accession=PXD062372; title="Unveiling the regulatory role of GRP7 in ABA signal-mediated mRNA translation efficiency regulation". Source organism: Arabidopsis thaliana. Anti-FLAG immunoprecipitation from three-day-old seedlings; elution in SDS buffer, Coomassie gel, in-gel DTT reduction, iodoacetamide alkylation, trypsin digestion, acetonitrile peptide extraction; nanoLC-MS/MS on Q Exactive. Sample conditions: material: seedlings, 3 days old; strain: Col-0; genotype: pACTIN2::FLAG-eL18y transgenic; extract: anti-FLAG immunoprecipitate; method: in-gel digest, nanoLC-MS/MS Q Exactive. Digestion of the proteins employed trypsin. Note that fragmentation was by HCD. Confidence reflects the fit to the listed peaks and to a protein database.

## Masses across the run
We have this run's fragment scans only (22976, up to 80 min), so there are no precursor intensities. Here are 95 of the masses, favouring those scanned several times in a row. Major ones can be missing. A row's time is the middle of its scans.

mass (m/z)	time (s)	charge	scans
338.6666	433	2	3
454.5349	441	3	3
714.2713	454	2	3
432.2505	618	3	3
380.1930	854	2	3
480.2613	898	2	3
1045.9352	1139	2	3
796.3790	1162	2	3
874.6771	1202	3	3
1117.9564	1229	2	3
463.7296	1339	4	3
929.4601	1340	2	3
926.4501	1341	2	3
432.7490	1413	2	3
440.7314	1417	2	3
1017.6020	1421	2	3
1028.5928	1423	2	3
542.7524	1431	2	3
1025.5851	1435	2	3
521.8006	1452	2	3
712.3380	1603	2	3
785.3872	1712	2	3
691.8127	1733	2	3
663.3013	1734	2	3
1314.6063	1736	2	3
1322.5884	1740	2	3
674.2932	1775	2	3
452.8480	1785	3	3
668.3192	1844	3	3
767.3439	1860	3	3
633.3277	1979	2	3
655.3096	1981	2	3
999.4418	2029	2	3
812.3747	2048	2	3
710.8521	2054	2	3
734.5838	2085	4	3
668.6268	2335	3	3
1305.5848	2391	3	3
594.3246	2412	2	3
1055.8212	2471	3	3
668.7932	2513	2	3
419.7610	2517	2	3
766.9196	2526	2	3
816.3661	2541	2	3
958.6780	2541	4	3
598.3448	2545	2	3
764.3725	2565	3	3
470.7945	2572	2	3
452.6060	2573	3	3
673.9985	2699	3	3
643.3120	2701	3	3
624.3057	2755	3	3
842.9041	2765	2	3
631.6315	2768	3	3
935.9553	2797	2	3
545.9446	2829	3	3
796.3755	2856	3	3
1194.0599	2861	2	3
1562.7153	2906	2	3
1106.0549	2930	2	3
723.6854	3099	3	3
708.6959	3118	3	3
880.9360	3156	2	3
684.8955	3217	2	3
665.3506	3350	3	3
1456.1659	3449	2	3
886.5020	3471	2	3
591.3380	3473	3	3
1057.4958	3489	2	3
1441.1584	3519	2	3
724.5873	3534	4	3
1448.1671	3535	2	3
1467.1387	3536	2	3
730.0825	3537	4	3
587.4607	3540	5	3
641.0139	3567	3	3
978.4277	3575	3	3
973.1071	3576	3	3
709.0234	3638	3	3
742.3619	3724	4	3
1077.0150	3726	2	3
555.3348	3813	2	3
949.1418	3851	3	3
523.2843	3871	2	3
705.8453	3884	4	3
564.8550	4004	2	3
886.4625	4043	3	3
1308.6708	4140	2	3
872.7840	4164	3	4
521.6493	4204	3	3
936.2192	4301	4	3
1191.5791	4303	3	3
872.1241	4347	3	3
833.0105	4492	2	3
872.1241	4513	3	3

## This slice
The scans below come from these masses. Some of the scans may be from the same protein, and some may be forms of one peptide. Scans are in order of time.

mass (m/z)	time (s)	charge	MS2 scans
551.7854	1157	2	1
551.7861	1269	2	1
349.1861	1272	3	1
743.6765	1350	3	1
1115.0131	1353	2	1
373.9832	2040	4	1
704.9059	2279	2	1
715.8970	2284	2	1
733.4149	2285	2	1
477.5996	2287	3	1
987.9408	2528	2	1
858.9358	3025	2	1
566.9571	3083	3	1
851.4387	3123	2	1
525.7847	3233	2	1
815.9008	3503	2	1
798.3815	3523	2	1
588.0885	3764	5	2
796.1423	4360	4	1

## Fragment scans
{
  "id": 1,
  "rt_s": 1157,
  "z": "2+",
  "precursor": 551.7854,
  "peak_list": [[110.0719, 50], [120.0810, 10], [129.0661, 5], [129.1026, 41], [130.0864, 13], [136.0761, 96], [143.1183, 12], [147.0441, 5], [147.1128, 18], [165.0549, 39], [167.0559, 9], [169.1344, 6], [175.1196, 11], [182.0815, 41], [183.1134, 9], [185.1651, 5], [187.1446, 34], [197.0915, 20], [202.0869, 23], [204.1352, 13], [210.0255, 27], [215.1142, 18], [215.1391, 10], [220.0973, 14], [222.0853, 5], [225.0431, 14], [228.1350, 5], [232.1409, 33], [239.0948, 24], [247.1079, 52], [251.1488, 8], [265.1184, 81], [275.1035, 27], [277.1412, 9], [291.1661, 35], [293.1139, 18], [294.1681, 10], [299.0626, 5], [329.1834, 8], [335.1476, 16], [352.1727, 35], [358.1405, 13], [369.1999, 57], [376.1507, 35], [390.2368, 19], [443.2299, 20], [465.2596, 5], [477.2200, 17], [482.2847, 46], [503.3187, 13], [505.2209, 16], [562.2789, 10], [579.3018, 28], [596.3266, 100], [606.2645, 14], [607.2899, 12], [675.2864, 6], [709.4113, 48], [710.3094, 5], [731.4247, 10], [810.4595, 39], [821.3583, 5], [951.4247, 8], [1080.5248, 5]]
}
Proposed peptide: EYTINLH[Carbamidomethyl]R (0.55) / something unlisted (0.45)
Protein: Large ribosomal subunit protein eL31z (RPL31A, Q9SLL7) (or a close relative), if the peptide is right
Assigned peaks: {"110.0719": "immonium H", "136.0761": "immonium Y", "175.1196": "y1", "187.1446": "internal TI-CO", "215.1391": "internal TI", "228.1350": "internal IN", "265.1184": "a2", "275.1035": "b2-H2O", "293.1139": "b2", "329.1834": "internal TIN", "352.1727": "y2-NH3", "369.1999": "y2", "376.1507": "b3-H2O", "465.2596": "y3-NH3", "482.2847": "y3", "579.3018": "y4-NH3", "596.3266": "y4", "709.4113": "y5", "810.4595": "y6"}

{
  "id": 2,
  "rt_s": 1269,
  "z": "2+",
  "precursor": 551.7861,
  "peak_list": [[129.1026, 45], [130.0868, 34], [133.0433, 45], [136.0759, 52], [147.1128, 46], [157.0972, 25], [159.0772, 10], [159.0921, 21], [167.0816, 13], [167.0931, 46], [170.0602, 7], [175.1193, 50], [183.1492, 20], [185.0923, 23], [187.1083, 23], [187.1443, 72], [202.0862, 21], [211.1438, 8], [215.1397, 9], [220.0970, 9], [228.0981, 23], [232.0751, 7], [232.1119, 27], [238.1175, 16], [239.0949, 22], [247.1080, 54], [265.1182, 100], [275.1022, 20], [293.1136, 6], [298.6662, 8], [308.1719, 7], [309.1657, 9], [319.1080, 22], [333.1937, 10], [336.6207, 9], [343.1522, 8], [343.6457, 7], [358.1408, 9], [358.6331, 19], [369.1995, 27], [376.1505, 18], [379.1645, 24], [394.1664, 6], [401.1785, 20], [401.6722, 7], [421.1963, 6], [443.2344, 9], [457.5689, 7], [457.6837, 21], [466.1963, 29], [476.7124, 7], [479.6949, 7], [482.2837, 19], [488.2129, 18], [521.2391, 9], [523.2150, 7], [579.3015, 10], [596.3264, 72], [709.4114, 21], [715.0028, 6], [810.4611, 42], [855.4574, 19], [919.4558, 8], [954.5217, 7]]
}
Proposed peptide: EYTINLH[Carbamidomethyl]R (0.90)
Protein: Large ribosomal subunit protein eL31z (RPL31A, Q9SLL7) (or a close relative)
Assigned peaks: {"136.0759": "immonium Y", "175.1193": "y1", "265.1182": "a2", "275.1022": "b2-H2O", "293.1136": "b2", "298.6662": "y4(2+)", "369.1995": "y2", "376.1505": "b3-H2O", "482.2837": "y3", "579.3015": "y4-NH3", "596.3264": "y4", "709.4114": "y5", "810.4611": "y6"}

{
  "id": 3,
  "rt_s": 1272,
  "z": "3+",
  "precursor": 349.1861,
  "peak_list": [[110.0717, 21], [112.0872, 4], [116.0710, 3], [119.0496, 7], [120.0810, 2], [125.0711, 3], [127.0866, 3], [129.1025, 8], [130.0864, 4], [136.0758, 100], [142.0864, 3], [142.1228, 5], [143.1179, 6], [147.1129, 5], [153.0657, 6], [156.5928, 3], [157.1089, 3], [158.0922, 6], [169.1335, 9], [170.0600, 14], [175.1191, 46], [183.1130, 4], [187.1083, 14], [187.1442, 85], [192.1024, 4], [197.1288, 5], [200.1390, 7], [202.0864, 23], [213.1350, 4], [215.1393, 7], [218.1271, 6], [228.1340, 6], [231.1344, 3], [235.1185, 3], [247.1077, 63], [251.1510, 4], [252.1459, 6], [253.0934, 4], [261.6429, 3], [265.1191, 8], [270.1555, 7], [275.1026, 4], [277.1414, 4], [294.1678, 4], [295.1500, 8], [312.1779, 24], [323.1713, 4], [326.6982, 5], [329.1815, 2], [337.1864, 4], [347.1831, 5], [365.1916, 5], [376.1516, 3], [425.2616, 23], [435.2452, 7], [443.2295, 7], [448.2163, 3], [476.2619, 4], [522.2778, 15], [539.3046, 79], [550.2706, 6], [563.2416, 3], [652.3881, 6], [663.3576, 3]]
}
Relative to scan 2, this peptide measures about 57.02 Da lighter. Shared peaks include that scan's y1. Moved by the same mass, divided by the ion's charge: that scan's y2 to 312.1779, y3 to 425.2616, y4 to 539.3046, y4(2+) to 270.1555, y5 to 652.3881.
Proposed peptide: EYTINLHR (0.99)
Protein: Large ribosomal subunit protein eL31z (RPL31A, Q9SLL7) (or a close relative)
Assigned peaks: {"110.0717": "immonium H", "112.0872": "immonium R-NH3", "136.0758": "immonium Y", "156.5928": "y2(2+)", "157.1089": "y1-H2O", "158.0922": "y1-NH3", "175.1191": "y1", "187.1442": "internal TI-CO", "197.1288": "internal TI-H2O", "200.1390": "internal IN-CO", "213.1350": "y3(2+)", "215.1393": "internal TI", "228.1340": "internal IN", "251.1510": "internal LH", "261.6429": "y4-NH3(2+)", "265.1191": "a2", "270.1555": "y4(2+)", "275.1026": "b2-H2O", "294.1678": "y2-H2O", "295.1500": "y2-NH3", "312.1779": "y2", "326.6982": "y5(2+)", "329.1815": "internal TIN", "365.1916": "internal NLH", "376.1516": "b3-H2O", "425.2616": "y3", "522.2778": "y4-NH3", "539.3046": "y4", "652.3881": "y5"}

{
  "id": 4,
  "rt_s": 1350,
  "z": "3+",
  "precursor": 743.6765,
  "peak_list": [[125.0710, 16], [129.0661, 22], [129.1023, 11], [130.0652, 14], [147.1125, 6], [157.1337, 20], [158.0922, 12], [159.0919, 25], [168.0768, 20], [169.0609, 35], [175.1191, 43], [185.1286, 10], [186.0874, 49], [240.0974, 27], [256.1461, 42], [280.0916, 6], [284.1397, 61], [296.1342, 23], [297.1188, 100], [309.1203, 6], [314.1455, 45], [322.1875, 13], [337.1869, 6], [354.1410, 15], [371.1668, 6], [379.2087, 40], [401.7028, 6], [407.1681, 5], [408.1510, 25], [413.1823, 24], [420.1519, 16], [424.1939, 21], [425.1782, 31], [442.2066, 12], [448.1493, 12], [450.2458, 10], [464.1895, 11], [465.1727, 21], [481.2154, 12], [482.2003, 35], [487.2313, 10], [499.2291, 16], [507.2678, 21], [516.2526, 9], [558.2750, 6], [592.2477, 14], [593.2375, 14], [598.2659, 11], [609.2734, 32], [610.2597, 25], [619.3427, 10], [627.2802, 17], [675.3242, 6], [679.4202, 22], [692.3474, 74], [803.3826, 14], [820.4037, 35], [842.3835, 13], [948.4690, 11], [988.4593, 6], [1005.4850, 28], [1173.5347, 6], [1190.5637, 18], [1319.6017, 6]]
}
Proposed peptide: QGQQGQPWEGQGQQGQQGFR (0.99)
Protein: 12S seed storage protein CRC (CRC, Q96318)
Assigned peaks: {"158.0922": "a2", "159.0919": "immonium W", "168.0768": "b2-H2O", "169.0609": "b2-NH3", "175.1191": "y1", "186.0874": "b2", "256.1461": "internal PW-CO", "284.1397": "internal PW", "296.1342": "b3-H2O", "297.1188": "b3-NH3", "314.1455": "b3", "322.1875": "y2", "371.1668": "internal GQQG", "379.2087": "y3", "413.1823": "internal PWE", "424.1939": "b4-H2O", "425.1782": "b4-NH3", "442.2066": "b4", "481.2154": "b5-H2O", "482.2003": "b5-NH3", "499.2291": "b5", "507.2678": "y4", "598.2659": "internal PWEGQ", "609.2734": "b6-H2O", "610.2597": "b6-NH3", "627.2802": "b6", "675.3242": "y6-NH3", "692.3474": "y6", "803.3826": "y7-NH3", "820.4037": "y7", "948.4690": "y8", "988.4593": "y9-NH3", "1005.4850": "y9", "1173.5347": "y11-NH3", "1190.5637": "y11", "1319.6017": "y12"}

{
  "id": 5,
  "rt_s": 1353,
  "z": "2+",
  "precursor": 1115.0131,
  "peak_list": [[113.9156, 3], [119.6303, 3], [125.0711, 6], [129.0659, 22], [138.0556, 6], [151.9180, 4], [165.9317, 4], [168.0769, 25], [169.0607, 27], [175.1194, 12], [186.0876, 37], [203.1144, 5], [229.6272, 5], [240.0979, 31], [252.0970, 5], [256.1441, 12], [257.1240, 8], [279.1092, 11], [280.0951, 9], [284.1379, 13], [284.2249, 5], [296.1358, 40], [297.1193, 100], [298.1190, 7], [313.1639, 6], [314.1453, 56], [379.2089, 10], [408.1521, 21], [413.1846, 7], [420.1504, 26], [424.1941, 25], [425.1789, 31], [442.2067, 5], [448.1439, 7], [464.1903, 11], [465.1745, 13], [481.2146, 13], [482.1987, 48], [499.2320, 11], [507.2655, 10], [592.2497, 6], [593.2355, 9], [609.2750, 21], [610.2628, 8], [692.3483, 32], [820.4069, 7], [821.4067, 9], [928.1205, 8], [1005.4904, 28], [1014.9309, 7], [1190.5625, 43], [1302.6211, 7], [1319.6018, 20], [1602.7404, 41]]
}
The same neutral mass as scan 4, in a different charge state and at about the same time. Shared peaks include that scan's y1, y3, y4, y6, y7, y9, y11 and y12.
Proposed peptide: QGQQGQPWEGQGQQGQQGFR (0.99)
Protein: 12S seed storage protein CRC (CRC, Q96318)
Assigned peaks: {"168.0769": "b2-H2O", "169.0607": "b2-NH3", "175.1194": "y1", "186.0876": "b2", "256.1441": "internal PW-CO", "257.1240": "internal QQ", "284.1379": "internal PW", "296.1358": "b3-H2O", "297.1193": "b3-NH3", "314.1453": "b3", "379.2089": "y3", "413.1846": "internal PWE", "424.1941": "b4-H2O", "425.1789": "b4-NH3", "442.2067": "b4", "481.2146": "b5-H2O", "482.1987": "b5-NH3", "499.2320": "b5", "507.2655": "y4", "609.2750": "b6-H2O", "610.2628": "b6-NH3", "692.3483": "y6", "820.4069": "y7", "1005.4904": "y9", "1190.5625": "y11", "1319.6018": "y12", "1602.7404": "y14"}

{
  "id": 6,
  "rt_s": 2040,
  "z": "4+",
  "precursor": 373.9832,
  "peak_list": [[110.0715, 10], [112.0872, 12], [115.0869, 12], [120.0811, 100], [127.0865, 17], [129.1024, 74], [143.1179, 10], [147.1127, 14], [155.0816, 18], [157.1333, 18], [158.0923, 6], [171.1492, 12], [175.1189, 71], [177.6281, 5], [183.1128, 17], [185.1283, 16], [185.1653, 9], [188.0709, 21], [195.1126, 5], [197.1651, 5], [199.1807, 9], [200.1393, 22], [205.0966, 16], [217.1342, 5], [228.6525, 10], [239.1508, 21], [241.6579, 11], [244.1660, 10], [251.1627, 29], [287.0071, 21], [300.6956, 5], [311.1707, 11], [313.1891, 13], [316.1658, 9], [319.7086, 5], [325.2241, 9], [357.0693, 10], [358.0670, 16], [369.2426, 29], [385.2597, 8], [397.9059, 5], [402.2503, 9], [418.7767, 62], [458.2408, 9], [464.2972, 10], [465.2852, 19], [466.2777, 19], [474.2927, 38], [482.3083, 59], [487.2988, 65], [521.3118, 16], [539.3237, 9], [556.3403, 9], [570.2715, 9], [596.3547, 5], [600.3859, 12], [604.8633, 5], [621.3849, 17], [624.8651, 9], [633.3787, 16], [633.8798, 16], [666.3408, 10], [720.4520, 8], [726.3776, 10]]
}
Proposed peptide: VKGPFQVVRPPLR (0.99)
Protein: 12S seed storage protein CRC (CRC, Q96318)
Assigned peaks: {"112.0872": "immonium R-NH3", "120.0811": "immonium F", "127.0865": "internal GP-CO", "155.0816": "internal GP", "158.0923": "y1-NH3", "175.1189": "y1", "183.1128": "b4-NH3(2+)", "195.1126": "internal PP", "241.6579": "y4(2+)", "319.7086": "y5(2+)", "369.2426": "y6(2+)", "385.2597": "y3", "418.7767": "y7(2+)", "464.2972": "y4-H2O", "465.2852": "y12(3+)", "474.2927": "y8-NH3(2+)", "482.3083": "y4", "556.3403": "y9(2+)", "596.3547": "y10-NH3(2+)", "604.8633": "y10(2+)", "621.3849": "y5-NH3", "624.8651": "y11-NH3(2+)", "633.3787": "y11(2+)", "633.8798": "y11(2+) iso1", "720.4520": "y6-NH3"}

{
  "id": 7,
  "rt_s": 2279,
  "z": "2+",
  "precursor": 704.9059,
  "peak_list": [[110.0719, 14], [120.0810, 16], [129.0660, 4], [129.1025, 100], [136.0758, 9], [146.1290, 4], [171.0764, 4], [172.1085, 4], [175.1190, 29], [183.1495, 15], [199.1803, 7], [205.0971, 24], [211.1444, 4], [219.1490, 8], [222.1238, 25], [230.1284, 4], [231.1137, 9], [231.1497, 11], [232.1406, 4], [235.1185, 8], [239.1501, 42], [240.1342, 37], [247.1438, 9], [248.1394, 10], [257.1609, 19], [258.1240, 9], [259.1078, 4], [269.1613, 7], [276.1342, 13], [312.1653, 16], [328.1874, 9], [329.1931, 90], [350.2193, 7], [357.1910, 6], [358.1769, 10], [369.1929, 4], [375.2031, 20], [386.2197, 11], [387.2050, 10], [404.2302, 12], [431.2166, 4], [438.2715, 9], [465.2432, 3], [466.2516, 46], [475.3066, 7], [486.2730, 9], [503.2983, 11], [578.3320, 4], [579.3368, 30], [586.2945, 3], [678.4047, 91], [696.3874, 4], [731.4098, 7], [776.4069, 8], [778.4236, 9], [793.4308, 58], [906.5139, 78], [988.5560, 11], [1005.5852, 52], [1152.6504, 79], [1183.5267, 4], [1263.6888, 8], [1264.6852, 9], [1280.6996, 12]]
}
Proposed peptide: KQFVIDVLHPGR (0.99)
Protein: Small ribosomal subunit protein eS24z (RPS24A, Q9SS17) (or a close relative)
Assigned peaks: {"110.0719": "immonium H", "120.0810": "immonium F", "175.1190": "y1", "219.1490": "internal FV-CO", "232.1406": "y2", "235.1185": "internal HP", "239.1501": "b2-H2O", "240.1342": "b2-NH3", "247.1438": "internal FV", "248.1394": "internal QF-CO", "257.1609": "b2", "276.1342": "internal QF", "312.1653": "y3-NH3", "328.1874": "internal VID", "329.1931": "y3", "350.2193": "internal VLH", "375.2031": "internal QFV", "386.2197": "b3-H2O", "387.2050": "b3-NH3", "404.2302": "b3", "465.2432": "internal DVLH", "466.2516": "y4", "475.3066": "a4", "486.2730": "b4-NH3", "503.2983": "b4", "579.3368": "y5", "678.4047": "y6", "696.3874": "precursor-NH3(2+)", "731.4098": "b6", "776.4069": "y7-NH3", "793.4308": "y7", "906.5139": "y8", "988.5560": "y9-NH3", "1005.5852": "y9", "1152.6504": "y10", "1263.6888": "y11-NH3", "1264.6852": "y11-NH3 iso1"}

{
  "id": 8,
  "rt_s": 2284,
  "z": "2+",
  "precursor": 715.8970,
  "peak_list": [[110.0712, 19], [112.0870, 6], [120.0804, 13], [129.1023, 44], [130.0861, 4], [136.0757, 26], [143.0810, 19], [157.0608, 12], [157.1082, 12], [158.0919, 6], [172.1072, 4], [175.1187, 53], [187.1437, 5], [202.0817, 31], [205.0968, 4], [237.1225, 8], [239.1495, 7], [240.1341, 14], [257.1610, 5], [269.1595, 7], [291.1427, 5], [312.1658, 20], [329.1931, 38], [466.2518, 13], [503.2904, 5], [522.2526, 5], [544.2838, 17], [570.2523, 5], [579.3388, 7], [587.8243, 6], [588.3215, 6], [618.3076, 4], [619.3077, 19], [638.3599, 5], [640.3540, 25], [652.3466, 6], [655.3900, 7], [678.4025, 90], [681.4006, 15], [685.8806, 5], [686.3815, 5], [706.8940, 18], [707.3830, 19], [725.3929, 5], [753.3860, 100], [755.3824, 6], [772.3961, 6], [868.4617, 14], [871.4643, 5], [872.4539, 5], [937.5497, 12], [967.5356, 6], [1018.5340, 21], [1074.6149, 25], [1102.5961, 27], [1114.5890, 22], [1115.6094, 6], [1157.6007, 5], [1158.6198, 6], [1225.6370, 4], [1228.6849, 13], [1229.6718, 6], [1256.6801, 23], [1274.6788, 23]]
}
Against scan 7, the neutral mass is about 21.98 Da heavier. Shared peaks include that scan's b2, b4, y1, y3, y4, y5 and y6. Shifted by that mass: scan 7's b6 to 753.3860.
Proposed peptide: KQFVIDVLHPGR plus a sodium ion in place of a proton (+21.982 Da), site not determined (0.90)
Protein: Small ribosomal subunit protein eS24z (RPS24A, Q9SS17) (or a close relative)
Assigned peaks: {"110.0712": "immonium H", "112.0870": "immonium R-NH3", "120.0804": "immonium F", "157.1082": "y1-H2O", "158.0919": "y1-NH3", "175.1187": "y1", "239.1495": "b2-H2O", "240.1341": "b2-NH3", "257.1610": "b2", "312.1658": "y3-NH3", "329.1931": "y3", "466.2518": "y4", "503.2904": "b4", "579.3388": "y5", "587.8243": "y10(2+)", "588.3215": "y10(2+) iso1", "678.4025": "y6", "706.8940": "precursor-H2O(2+)", "707.3830": "precursor-NH3(2+)", "725.3929": "a6", "753.3860": "b6", "1102.5961": "b9", "1157.6007": "y10-NH3", "1228.6849": "a11", "1256.6801": "b11"}

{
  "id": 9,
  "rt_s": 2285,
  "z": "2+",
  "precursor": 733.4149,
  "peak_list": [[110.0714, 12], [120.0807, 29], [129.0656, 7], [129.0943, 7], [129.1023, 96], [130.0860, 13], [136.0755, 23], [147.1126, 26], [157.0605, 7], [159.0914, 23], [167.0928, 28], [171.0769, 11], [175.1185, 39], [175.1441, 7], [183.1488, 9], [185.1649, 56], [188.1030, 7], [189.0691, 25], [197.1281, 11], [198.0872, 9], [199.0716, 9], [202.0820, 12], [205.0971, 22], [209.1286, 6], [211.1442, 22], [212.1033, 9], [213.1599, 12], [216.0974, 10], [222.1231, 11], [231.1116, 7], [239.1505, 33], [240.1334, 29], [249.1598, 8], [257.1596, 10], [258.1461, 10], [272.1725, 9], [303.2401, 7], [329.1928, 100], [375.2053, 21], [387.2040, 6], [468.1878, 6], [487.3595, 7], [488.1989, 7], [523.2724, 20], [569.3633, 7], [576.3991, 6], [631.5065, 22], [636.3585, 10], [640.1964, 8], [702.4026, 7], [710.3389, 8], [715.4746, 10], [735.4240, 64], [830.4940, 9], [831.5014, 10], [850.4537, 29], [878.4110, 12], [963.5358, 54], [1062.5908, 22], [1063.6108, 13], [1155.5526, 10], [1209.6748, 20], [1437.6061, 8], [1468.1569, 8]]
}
Relative to scan 7, this peptide measures about 57.02 Da heavier. The peaks in common include scan 7's b2, y1 and y3. Shifted by that mass: that scan's y4 to 523.2724, y5 to 636.3585, y6 to 735.4240, y7 to 850.4537, y8 to 963.5358.
Proposed peptide: KQFVIDVLH[Carbamidomethyl]PGR (0.90)
Protein: Small ribosomal subunit protein eS24z (RPS24A, Q9SS17) (or a close relative)
Assigned peaks: {"110.0714": "immonium H", "120.0807": "immonium F", "175.1185": "y1", "185.1649": "internal VI-CO", "213.1599": "internal VI", "239.1505": "b2-H2O", "240.1334": "b2-NH3", "257.1596": "b2", "329.1928": "y3", "387.2040": "b3-NH3", "523.2724": "y4", "636.3585": "y5", "735.4240": "y6", "850.4537": "y7", "963.5358": "y8", "1062.5908": "y9", "1209.6748": "y10"}

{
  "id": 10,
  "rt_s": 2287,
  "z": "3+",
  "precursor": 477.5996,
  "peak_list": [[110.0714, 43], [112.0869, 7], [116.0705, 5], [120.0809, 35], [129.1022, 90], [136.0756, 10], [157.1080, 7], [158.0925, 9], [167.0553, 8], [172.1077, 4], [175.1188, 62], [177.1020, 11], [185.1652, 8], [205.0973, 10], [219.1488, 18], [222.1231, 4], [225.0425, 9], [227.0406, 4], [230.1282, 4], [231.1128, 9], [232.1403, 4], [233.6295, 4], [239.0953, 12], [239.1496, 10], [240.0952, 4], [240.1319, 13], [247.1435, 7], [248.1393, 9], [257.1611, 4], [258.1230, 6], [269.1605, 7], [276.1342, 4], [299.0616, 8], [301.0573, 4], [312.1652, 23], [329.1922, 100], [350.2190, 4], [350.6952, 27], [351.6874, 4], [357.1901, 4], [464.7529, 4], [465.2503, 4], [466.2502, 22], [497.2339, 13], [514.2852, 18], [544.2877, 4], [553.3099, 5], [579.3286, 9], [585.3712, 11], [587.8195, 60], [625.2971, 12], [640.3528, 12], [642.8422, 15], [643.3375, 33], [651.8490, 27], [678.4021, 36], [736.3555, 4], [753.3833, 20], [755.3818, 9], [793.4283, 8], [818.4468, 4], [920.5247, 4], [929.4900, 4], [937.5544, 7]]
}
Same neutral mass as scan 8, in a different charge state and at about the same time. Recurring here: scan 8's b2, b6, y1, y3, y4, y5, y6 and y10(2+).
Proposed peptide: KQFVIDVLHPGR with a sodium ion in place of a proton (+21.982 Da); the site is not settled (0.90)
Protein: Small ribosomal subunit protein eS24z (RPS24A, Q9SS17) (or a close relative)
Assigned peaks: {"110.0714": "immonium H", "112.0869": "immonium R-NH3", "120.0809": "b2-H2O(2+)", "157.1080": "y1-H2O", "158.0925": "y1-NH3", "175.1188": "y1", "219.1488": "internal FV-CO", "232.1403": "y2", "233.6295": "y4(2+)", "239.1496": "b2-H2O", "240.1319": "b2-NH3", "247.1435": "internal FV", "248.1393": "internal QF-CO", "257.1611": "b2", "276.1342": "internal QF", "312.1652": "y3-NH3", "329.1922": "y3", "350.2190": "internal VLH", "464.7529": "y8(2+)", "465.2503": "y8(2+) iso1", "466.2502": "y4", "497.2339": "internal FVID[Cation:Na]", "514.2852": "y9(2+)", "579.3286": "y5", "587.8195": "y10(2+)", "642.8422": "y11-H2O(2+)", "643.3375": "y11-NH3(2+)", "651.8490": "y11(2+)", "678.4021": "y6", "736.3555": "b6-NH3", "753.3833": "b6"}

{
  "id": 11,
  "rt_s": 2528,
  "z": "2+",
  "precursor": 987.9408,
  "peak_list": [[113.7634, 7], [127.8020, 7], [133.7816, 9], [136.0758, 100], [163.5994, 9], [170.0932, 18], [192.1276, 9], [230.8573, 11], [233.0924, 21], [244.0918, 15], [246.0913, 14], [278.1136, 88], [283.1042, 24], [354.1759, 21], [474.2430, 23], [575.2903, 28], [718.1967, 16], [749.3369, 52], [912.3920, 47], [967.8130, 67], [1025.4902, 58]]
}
Proposed peptide: YNMNANEILYC[Propionamide]TGGQGR (0.40) / something unlisted (0.60)
Protein: 12S seed storage protein CRC (CRC, Q96318), if the peptide is right
Assigned peaks: {"136.0758": "immonium Y", "244.0918": "internal NE", "246.0913": "internal NM", "278.1136": "b2", "474.2430": "y5", "575.2903": "y6", "749.3369": "y7", "912.3920": "y8", "1025.4902": "y9"}

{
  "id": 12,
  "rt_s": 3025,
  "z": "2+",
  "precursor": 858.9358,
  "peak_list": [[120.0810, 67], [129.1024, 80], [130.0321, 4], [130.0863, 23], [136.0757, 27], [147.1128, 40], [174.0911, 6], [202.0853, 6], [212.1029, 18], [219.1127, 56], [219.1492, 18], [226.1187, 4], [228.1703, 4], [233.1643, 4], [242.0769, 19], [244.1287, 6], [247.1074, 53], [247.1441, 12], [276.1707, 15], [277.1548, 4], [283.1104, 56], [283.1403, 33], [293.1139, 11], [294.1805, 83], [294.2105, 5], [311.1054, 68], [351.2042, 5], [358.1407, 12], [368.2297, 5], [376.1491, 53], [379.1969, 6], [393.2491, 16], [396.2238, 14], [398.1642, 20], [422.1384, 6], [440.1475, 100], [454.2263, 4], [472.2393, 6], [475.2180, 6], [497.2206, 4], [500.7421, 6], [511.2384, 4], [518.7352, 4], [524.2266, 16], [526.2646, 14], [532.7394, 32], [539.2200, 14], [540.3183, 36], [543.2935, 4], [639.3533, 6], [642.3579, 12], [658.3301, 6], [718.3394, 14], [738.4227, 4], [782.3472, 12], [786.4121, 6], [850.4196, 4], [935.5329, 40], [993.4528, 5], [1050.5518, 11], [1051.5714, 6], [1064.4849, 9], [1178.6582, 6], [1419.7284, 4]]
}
Proposed peptide: M[Oxidation]YEVKDPNAIFVFK (0.99)
Protein: Small ribosomal subunit protein eS24z (RPS24A, Q9SS17)
Assigned peaks: {"120.0810": "immonium F", "129.1024": "y1-H2O", "130.0863": "y1-NH3", "136.0757": "immonium Y", "147.1128": "y1", "212.1029": "internal PN", "219.1492": "internal FV-CO", "228.1703": "internal VK", "244.1287": "internal KD", "247.1074": "b2-CH4SO", "247.1441": "internal FV", "276.1707": "y2-H2O", "277.1548": "y2-NH3", "283.1104": "a2", "283.1403": "internal PNA", "293.1139": "internal YE", "294.1805": "y2", "311.1054": "b2", "376.1491": "b3-CH4SO", "393.2491": "y3", "396.2238": "internal PNAI", "398.1642": "internal DPNA", "422.1384": "b3-H2O", "440.1475": "b3", "472.2393": "internal EVKD", "475.2180": "b4-CH4SO", "497.2206": "b8(2+)", "524.2266": "b9-NH3(2+)", "532.7394": "b9(2+)", "539.2200": "b4", "540.3183": "y4", "543.2935": "internal PNAIF", "642.3579": "internal PNAIFV", "718.3394": "b6-CH4SO", "782.3472": "b6", "850.4196": "precursor-NH3(2+)", "935.5329": "y8", "1050.5518": "y9", "1064.4849": "b9", "1178.6582": "y10"}

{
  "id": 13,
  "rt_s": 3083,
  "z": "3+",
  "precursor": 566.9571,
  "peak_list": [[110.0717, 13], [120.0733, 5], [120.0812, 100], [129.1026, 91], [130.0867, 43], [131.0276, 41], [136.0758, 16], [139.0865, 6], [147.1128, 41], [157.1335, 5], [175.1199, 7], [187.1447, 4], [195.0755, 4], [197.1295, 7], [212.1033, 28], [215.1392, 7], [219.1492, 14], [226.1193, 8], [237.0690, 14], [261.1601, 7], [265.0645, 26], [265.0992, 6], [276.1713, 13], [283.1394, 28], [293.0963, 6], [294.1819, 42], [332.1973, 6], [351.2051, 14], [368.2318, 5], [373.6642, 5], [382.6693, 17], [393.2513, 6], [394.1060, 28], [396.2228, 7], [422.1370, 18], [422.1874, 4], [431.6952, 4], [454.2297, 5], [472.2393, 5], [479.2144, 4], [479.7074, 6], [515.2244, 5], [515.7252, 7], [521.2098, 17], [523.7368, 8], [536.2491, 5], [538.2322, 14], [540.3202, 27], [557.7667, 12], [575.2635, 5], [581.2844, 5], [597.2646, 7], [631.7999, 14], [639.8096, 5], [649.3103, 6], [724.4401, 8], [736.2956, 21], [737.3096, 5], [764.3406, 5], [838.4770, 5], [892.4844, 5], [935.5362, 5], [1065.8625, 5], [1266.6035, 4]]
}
Compared with scan 12, the neutral mass is about 18.01 Da lighter. The peaks in common include scan 12's y1, y2, y3, y4 and y8. Moved by the same mass, divided by the ion's charge: scan 12's b3 to 422.1370, b4 to 521.2098, b6 to 764.3406, b9(2+) to 523.7368.
Proposed peptide: M[Oxidation]YE[Dehydrated]VKDPNAIFVFK (0.75) / something unlisted (0.25)
Protein: Small ribosomal subunit protein eS24z (RPS24A, Q9SS17), if the peptide is right
Assigned peaks: {"120.0812": "immonium F", "129.1026": "y1-H2O", "130.0867": "y1-NH3", "136.0758": "immonium Y", "147.1128": "y1", "197.1295": "y3(2+)", "212.1033": "internal PN", "261.1601": "internal IF", "276.1713": "y2-H2O", "283.1394": "internal PNA", "293.0963": "b2-H2O", "294.1819": "y2", "332.1973": "internal AIF", "373.6642": "b6-H2O(2+)", "382.6693": "b6(2+)", "393.2513": "y3", "396.2228": "internal PNAI", "422.1370": "b3", "422.1874": "b7-H2O(2+)", "454.2297": "internal E[Dehydrated]VKD", "479.2144": "b8-H2O(2+)", "479.7074": "b8-NH3(2+)", "515.2244": "b9-NH3(2+)", "521.2098": "b4", "523.7368": "b9(2+)", "540.3202": "y4", "649.3103": "b5", "724.4401": "y6", "764.3406": "b6", "838.4770": "y7", "935.5362": "y8"}

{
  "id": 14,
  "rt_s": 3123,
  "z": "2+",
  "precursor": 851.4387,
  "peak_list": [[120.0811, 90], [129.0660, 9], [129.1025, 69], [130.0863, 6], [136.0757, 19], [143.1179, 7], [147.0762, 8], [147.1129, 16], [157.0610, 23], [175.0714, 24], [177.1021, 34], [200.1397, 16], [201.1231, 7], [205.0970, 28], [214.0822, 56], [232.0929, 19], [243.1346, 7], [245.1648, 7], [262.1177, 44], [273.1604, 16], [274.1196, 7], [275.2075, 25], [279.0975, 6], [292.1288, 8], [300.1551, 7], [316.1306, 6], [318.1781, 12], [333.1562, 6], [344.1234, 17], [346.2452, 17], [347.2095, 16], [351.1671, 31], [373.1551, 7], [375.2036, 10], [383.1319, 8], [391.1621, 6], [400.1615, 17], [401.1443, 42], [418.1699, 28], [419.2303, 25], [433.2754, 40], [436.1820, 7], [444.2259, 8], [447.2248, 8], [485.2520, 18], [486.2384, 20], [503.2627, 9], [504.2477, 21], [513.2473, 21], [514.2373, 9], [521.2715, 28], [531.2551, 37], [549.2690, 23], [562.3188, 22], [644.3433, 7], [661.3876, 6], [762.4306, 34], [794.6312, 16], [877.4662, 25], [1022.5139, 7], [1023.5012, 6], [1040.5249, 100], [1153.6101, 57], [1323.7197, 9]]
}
Proposed peptide: SSGFGLIYDTVESAKK (0.99)
Protein: Small ribosomal subunit protein eS24z (RPS24A, Q9SS17)
Assigned peaks: {"120.0811": "immonium F", "129.1025": "y1-H2O", "130.0863": "y1-NH3", "136.0757": "immonium Y", "147.0762": "a2", "147.1129": "y1", "157.0610": "b2-H2O", "175.0714": "b2", "177.1021": "internal GF-CO", "200.1397": "internal AK", "201.1231": "internal TV", "205.0970": "internal GF", "214.0822": "b3-H2O", "232.0929": "b3", "262.1177": "internal GFG", "274.1196": "internal SGF-H2O", "275.2075": "y2", "279.0975": "internal YD", "292.1288": "internal SGF", "346.2452": "y3", "375.2036": "internal GFGL", "418.1699": "b5-H2O", "433.2754": "y4", "436.1820": "b5", "521.2715": "a6", "531.2551": "b6-H2O", "549.2690": "b6", "562.3188": "y5", "644.3433": "b7-H2O", "661.3876": "y6", "762.4306": "y7", "877.4662": "y8", "1022.5139": "y9-H2O", "1023.5012": "y9-NH3", "1040.5249": "y9", "1153.6101": "y10", "1323.7197": "y12"}

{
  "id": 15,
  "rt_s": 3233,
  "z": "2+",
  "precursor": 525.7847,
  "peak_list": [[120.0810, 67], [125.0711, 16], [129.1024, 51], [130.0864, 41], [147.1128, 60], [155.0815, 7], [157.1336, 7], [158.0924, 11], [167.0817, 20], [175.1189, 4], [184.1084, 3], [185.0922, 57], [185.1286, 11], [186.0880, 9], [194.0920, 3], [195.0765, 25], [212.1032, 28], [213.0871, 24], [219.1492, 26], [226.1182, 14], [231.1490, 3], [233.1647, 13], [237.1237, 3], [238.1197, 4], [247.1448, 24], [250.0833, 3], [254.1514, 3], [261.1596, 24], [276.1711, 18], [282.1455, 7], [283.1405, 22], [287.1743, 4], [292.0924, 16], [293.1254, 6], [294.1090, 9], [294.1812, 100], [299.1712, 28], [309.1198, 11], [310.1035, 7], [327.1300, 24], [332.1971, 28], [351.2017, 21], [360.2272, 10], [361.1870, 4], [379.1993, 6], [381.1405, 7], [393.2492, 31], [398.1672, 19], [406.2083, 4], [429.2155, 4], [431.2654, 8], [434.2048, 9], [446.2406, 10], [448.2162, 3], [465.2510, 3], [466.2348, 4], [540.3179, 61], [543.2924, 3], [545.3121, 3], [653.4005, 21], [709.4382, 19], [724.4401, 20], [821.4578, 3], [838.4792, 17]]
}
Compared with scan 12, this peptide measures about 666.30 Da lighter. Recurring here: scan 12's y1, y2, y3 and y4.
Proposed peptide: DPNAIFVFK (0.99)
Protein: Small ribosomal subunit protein eS24z (RPS24A, Q9SS17)
Assigned peaks: {"120.0810": "immonium F", "129.1024": "y1-H2O", "130.0864": "y1-NH3", "147.1128": "y1", "157.1336": "internal AI-CO", "158.0924": "internal NA-CO", "184.1084": "internal PN-CO", "185.0922": "a2", "185.1286": "internal AI", "186.0880": "internal NA", "195.0765": "b2-H2O", "212.1032": "internal PN", "213.0871": "b2", "219.1492": "internal FV-CO", "233.1647": "internal IF-CO", "247.1448": "internal FV", "261.1596": "internal IF", "276.1711": "y2-H2O", "283.1405": "internal PNA", "294.1812": "y2", "299.1712": "internal NAI", "309.1198": "b3-H2O", "310.1035": "b3-NH3", "327.1300": "b3", "332.1971": "internal AIF", "360.2272": "internal IFV", "381.1405": "b4-NH3", "393.2492": "y3", "398.1672": "b4", "431.2654": "internal AIFV", "446.2406": "internal NAIF", "540.3179": "y4", "543.2924": "internal PNAIF", "653.4005": "y5", "724.4401": "y6", "821.4578": "y7-NH3", "838.4792": "y7"}

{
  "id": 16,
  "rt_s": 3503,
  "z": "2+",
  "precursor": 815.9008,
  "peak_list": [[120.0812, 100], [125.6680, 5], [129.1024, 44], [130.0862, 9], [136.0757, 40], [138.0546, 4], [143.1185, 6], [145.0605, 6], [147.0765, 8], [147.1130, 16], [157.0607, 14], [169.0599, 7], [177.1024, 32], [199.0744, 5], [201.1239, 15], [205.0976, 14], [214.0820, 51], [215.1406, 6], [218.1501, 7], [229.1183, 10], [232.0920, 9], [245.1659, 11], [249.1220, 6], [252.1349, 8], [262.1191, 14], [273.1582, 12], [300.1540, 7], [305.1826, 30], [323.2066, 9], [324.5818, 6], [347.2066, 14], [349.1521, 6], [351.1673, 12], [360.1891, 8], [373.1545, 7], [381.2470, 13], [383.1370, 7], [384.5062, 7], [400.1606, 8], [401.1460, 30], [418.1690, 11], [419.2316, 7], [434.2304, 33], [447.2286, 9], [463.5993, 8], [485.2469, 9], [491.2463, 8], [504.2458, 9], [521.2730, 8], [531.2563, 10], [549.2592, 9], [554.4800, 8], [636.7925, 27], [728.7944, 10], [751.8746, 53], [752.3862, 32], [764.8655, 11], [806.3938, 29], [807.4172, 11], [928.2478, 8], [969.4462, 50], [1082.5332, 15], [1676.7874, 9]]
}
Proposed peptide: SSGFGLIYDTVE[Carbamidomethyl]SAK (0.45) / SSGFGLIYD[Carbamidomethyl]TVESAK (0.30) / something unlisted (0.25)
Protein: Small ribosomal subunit protein eS24z (RPS24A, Q9SS17), if the peptide is right
Assigned peaks for the leading candidate: {"120.0812": "immonium F", "129.1024": "y1-H2O", "130.0862": "y1-NH3", "136.0757": "immonium Y", "145.0605": "internal SG", "147.0765": "a2", "147.1130": "y1", "157.0607": "b2-H2O", "177.1024": "internal GF-CO", "201.1239": "y2-NH3", "205.0976": "internal GF", "214.0820": "b3-H2O", "218.1501": "y2", "232.0920": "b3", "262.1191": "internal GFG", "305.1826": "y3", "349.1521": "internal SGFG", "418.1690": "b5-H2O", "491.2463": "y4", "521.2730": "a6", "531.2563": "b6-H2O", "549.2592": "b6", "806.3938": "y7", "807.4172": "b8-H2O", "969.4462": "y8", "1082.5332": "y9"}

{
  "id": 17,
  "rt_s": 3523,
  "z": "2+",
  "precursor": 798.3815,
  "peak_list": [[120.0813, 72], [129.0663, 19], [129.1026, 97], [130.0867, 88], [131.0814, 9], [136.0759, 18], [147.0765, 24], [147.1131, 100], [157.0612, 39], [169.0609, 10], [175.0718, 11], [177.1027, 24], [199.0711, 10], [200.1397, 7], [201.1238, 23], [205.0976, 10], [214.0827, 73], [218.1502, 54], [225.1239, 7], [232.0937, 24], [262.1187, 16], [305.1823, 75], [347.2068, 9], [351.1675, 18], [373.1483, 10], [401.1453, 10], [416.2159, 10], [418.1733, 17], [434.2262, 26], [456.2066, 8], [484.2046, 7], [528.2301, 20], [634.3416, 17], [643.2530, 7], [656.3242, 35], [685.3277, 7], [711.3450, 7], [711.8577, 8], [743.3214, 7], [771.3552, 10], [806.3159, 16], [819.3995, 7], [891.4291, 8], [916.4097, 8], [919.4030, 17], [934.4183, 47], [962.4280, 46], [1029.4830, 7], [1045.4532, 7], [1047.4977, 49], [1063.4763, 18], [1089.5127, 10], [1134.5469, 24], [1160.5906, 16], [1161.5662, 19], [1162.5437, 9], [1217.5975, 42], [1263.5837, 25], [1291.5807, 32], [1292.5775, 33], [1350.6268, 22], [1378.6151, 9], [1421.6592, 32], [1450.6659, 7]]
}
Compared with scan 14, this peptide measures about 106.11 Da lighter. The peaks in common include scan 14's b2, b3 and y1. Shifted by that mass: that scan's y8 to 771.3552 (y7 here), y9 to 934.4183 (y8 here), y10 to 1047.4977 (y9 here), y12 to 1217.5975 (y11 here).
Proposed peptide: SSGFGLIYDTVESAK with a sodium ion in place of a proton (+21.982 Da); the site is not settled (0.90)
Protein: Small ribosomal subunit protein eS24z (RPS24A, Q9SS17)
Assigned peaks: {"120.0813": "immonium F", "129.1026": "y1-H2O", "130.0867": "y1-NH3", "136.0759": "immonium Y", "147.0765": "a2", "147.1131": "y1", "157.0612": "b2-H2O", "175.0718": "b2", "177.1027": "internal GF-CO", "200.1397": "y2-H2O", "201.1238": "y2-NH3", "205.0976": "internal GF", "214.0827": "b3-H2O", "218.1502": "y2", "232.0937": "b3", "262.1187": "internal GFG", "305.1823": "y3", "416.2159": "y4-H2O", "418.1733": "b5-H2O", "434.2262": "y4", "634.3416": "y6", "711.3450": "y13(2+)", "771.3552": "y7", "916.4097": "y8-H2O", "934.4183": "y8", "962.4280": "b9", "1029.4830": "y9-H2O", "1045.4532": "b10-H2O", "1047.4977": "y9", "1063.4763": "b10", "1134.5469": "a11", "1160.5906": "y10", "1162.5437": "b11", "1217.5975": "y11", "1263.5837": "a12", "1291.5807": "b12", "1292.5775": "b12 iso1", "1350.6268": "a13", "1378.6151": "b13"}

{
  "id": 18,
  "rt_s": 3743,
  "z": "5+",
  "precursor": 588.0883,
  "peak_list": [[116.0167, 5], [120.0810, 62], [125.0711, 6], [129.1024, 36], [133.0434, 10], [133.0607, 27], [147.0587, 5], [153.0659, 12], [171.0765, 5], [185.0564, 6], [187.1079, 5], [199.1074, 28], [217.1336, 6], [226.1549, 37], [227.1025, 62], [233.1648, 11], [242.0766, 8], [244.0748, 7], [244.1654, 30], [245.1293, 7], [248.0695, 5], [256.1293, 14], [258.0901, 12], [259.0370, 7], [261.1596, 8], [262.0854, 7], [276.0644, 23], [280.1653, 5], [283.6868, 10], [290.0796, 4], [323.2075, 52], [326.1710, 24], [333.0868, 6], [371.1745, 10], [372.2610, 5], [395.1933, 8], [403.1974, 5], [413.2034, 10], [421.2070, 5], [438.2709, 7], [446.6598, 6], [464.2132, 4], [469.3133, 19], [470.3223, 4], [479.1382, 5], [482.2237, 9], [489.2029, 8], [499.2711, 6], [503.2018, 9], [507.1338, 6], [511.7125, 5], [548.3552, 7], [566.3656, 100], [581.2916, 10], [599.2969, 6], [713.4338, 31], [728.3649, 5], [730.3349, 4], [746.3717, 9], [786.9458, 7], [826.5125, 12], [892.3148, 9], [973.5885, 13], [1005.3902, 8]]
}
Proposed peptide: DC[Carbamidomethyl]GC[Propionamide]KPC[Carbamidomethyl]IC[Carbamidomethyl]TVPEVSSVFIFPPKPK (0.90)
Assigned peaks: {"120.0810": "immonium F", "129.1024": "y1-H2O", "133.0434": "immonium C(cam)", "226.1549": "y2-H2O", "244.1654": "y2", "248.0695": "a2", "276.0644": "b2", "283.6868": "y5(2+)", "323.2075": "internal PPK", "326.1710": "internal VPE", "333.0868": "b3", "371.1745": "internal PC[Carbamidomethyl]I", "372.2610": "y3", "413.2034": "internal PEVS", "421.2070": "internal SSVF", "446.6598": "b7(2+)", "469.3133": "y4", "479.1382": "a4", "499.2711": "internal KPC[Carbamidomethyl]I", "503.2018": "b8(2+)", "507.1338": "b4", "566.3656": "y5", "713.4338": "y6", "826.5125": "y7", "892.3148": "b7", "973.5885": "y8", "1005.3902": "b8"}

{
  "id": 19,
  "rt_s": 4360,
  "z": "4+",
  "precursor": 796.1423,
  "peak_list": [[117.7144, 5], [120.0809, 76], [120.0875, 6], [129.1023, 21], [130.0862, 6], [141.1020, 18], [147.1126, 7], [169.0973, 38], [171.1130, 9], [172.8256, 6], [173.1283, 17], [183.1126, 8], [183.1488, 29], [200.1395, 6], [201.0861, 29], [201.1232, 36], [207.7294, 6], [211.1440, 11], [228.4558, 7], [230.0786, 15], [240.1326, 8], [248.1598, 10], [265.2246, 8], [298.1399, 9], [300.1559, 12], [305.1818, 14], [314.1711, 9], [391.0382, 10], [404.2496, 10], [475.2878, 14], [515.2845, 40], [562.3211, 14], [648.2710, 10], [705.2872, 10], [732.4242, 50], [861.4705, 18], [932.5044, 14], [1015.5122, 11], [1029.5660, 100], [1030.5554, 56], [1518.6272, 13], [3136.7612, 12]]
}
Proposed peptide: NDDEDAKEEFFSLVTVAEIPAEGLSGLGTK (0.90)
Protein: Large ribosomal subunit protein eL31z (RPL31A, Q9SLL7) (or a close relative)
Assigned peaks: {"120.0809": "immonium F", "129.1023": "y1-H2O", "130.0862": "y1-NH3", "141.1020": "internal PA-CO", "147.1126": "y1", "169.0973": "internal PA", "171.1130": "internal VA", "183.1488": "internal IP-CO", "200.1395": "internal AK", "201.0861": "internal AE", "201.1232": "y4-NH3(2+)", "211.1440": "internal IP", "230.0786": "b2", "248.1598": "y2", "298.1399": "internal PAE", "300.1559": "internal VAE", "305.1818": "y3", "314.1711": "internal AEI", "475.2878": "y5", "515.2845": "y11(2+)", "562.3211": "y6", "705.2872": "b12-H2O(2+)", "732.4242": "y8", "861.4705": "y9", "932.5044": "y10", "1029.5660": "y11"}

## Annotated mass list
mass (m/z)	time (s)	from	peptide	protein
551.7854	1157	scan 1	EYTINLH[Carbamidomethyl]R (uncertain)	RPL31A (or a close relative), if the peptide is right
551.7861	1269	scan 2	EYTINLH[Carbamidomethyl]R	RPL31A (or a close relative)
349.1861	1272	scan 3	EYTINLHR	RPL31A (or a close relative)
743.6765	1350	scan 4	QGQQGQPWEGQGQQGQQGFR	CRC
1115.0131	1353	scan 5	QGQQGQPWEGQGQQGQQGFR	CRC
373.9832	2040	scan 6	VKGPFQVVRPPLR	CRC
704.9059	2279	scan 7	KQFVIDVLHPGR	RPS24A (or a close relative)
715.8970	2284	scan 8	KQFVIDVLHPGR with a sodium ion in place of a proton (+21.982 Da); the site is not settled	RPS24A (or a close relative)
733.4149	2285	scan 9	KQFVIDVLH[Carbamidomethyl]PGR	RPS24A (or a close relative)
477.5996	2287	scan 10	KQFVIDVLHPGR plus a sodium ion in place of a proton (+21.982 Da), site not determined	RPS24A (or a close relative)
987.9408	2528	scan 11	YNMNANEILYC[Propionamide]TGGQGR (only a guess)	CRC, if the peptide is right
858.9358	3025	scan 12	M[Oxidation]YEVKDPNAIFVFK	RPS24A
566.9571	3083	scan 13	M[Oxidation]YE[Dehydrated]VKDPNAIFVFK (uncertain)	RPS24A, if the peptide is right
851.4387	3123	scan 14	SSGFGLIYDTVESAKK	RPS24A
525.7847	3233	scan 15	DPNAIFVFK	RPS24A
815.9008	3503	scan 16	SSGFGLIYDTVE[Carbamidomethyl]SAK (only a guess)	RPS24A, if the peptide is right
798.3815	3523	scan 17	SSGFGLIYDTVESAK and a sodium ion in place of a proton (+21.982 Da), position not fixed by the fragments	RPS24A
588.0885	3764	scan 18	DC[Carbamidomethyl]GC[Propionamide]KPC[Carbamidomethyl]IC[Carbamidomethyl]TVPEVSSVFIFPPKPK	-
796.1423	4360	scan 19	NDDEDAKEEFFSLVTVAEIPAEGLSGLGTK	RPL31A (or a close relative)

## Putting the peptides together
- Scans 2, 3 and 19: 2 peptides of Large ribosomal subunit protein eL31z (RPL31A, Q9SLL7). These scans cover residues 15-22 and 84-113 of its 119 residues. Each could also come from a close relative. Scan 1 may belong here too.
- Scans 4, 5 and 6: 2 peptides of 12S seed storage protein CRC (CRC, Q96318). These scans cover residues 171-190 and 304-316 of its 524 residues. Scan 11 may belong here too.
- Scans 7, 8, 9, 10, 12, 14, 15 and 17: 5 peptides of Small ribosomal subunit protein eS24z (RPS24A, Q9SS17). These scans cover residues 22-33, 48-61 and 71-86 of its 133 residues. 1 of the peptides could also come from a close relative. Scans 13 and 16 may belong here too.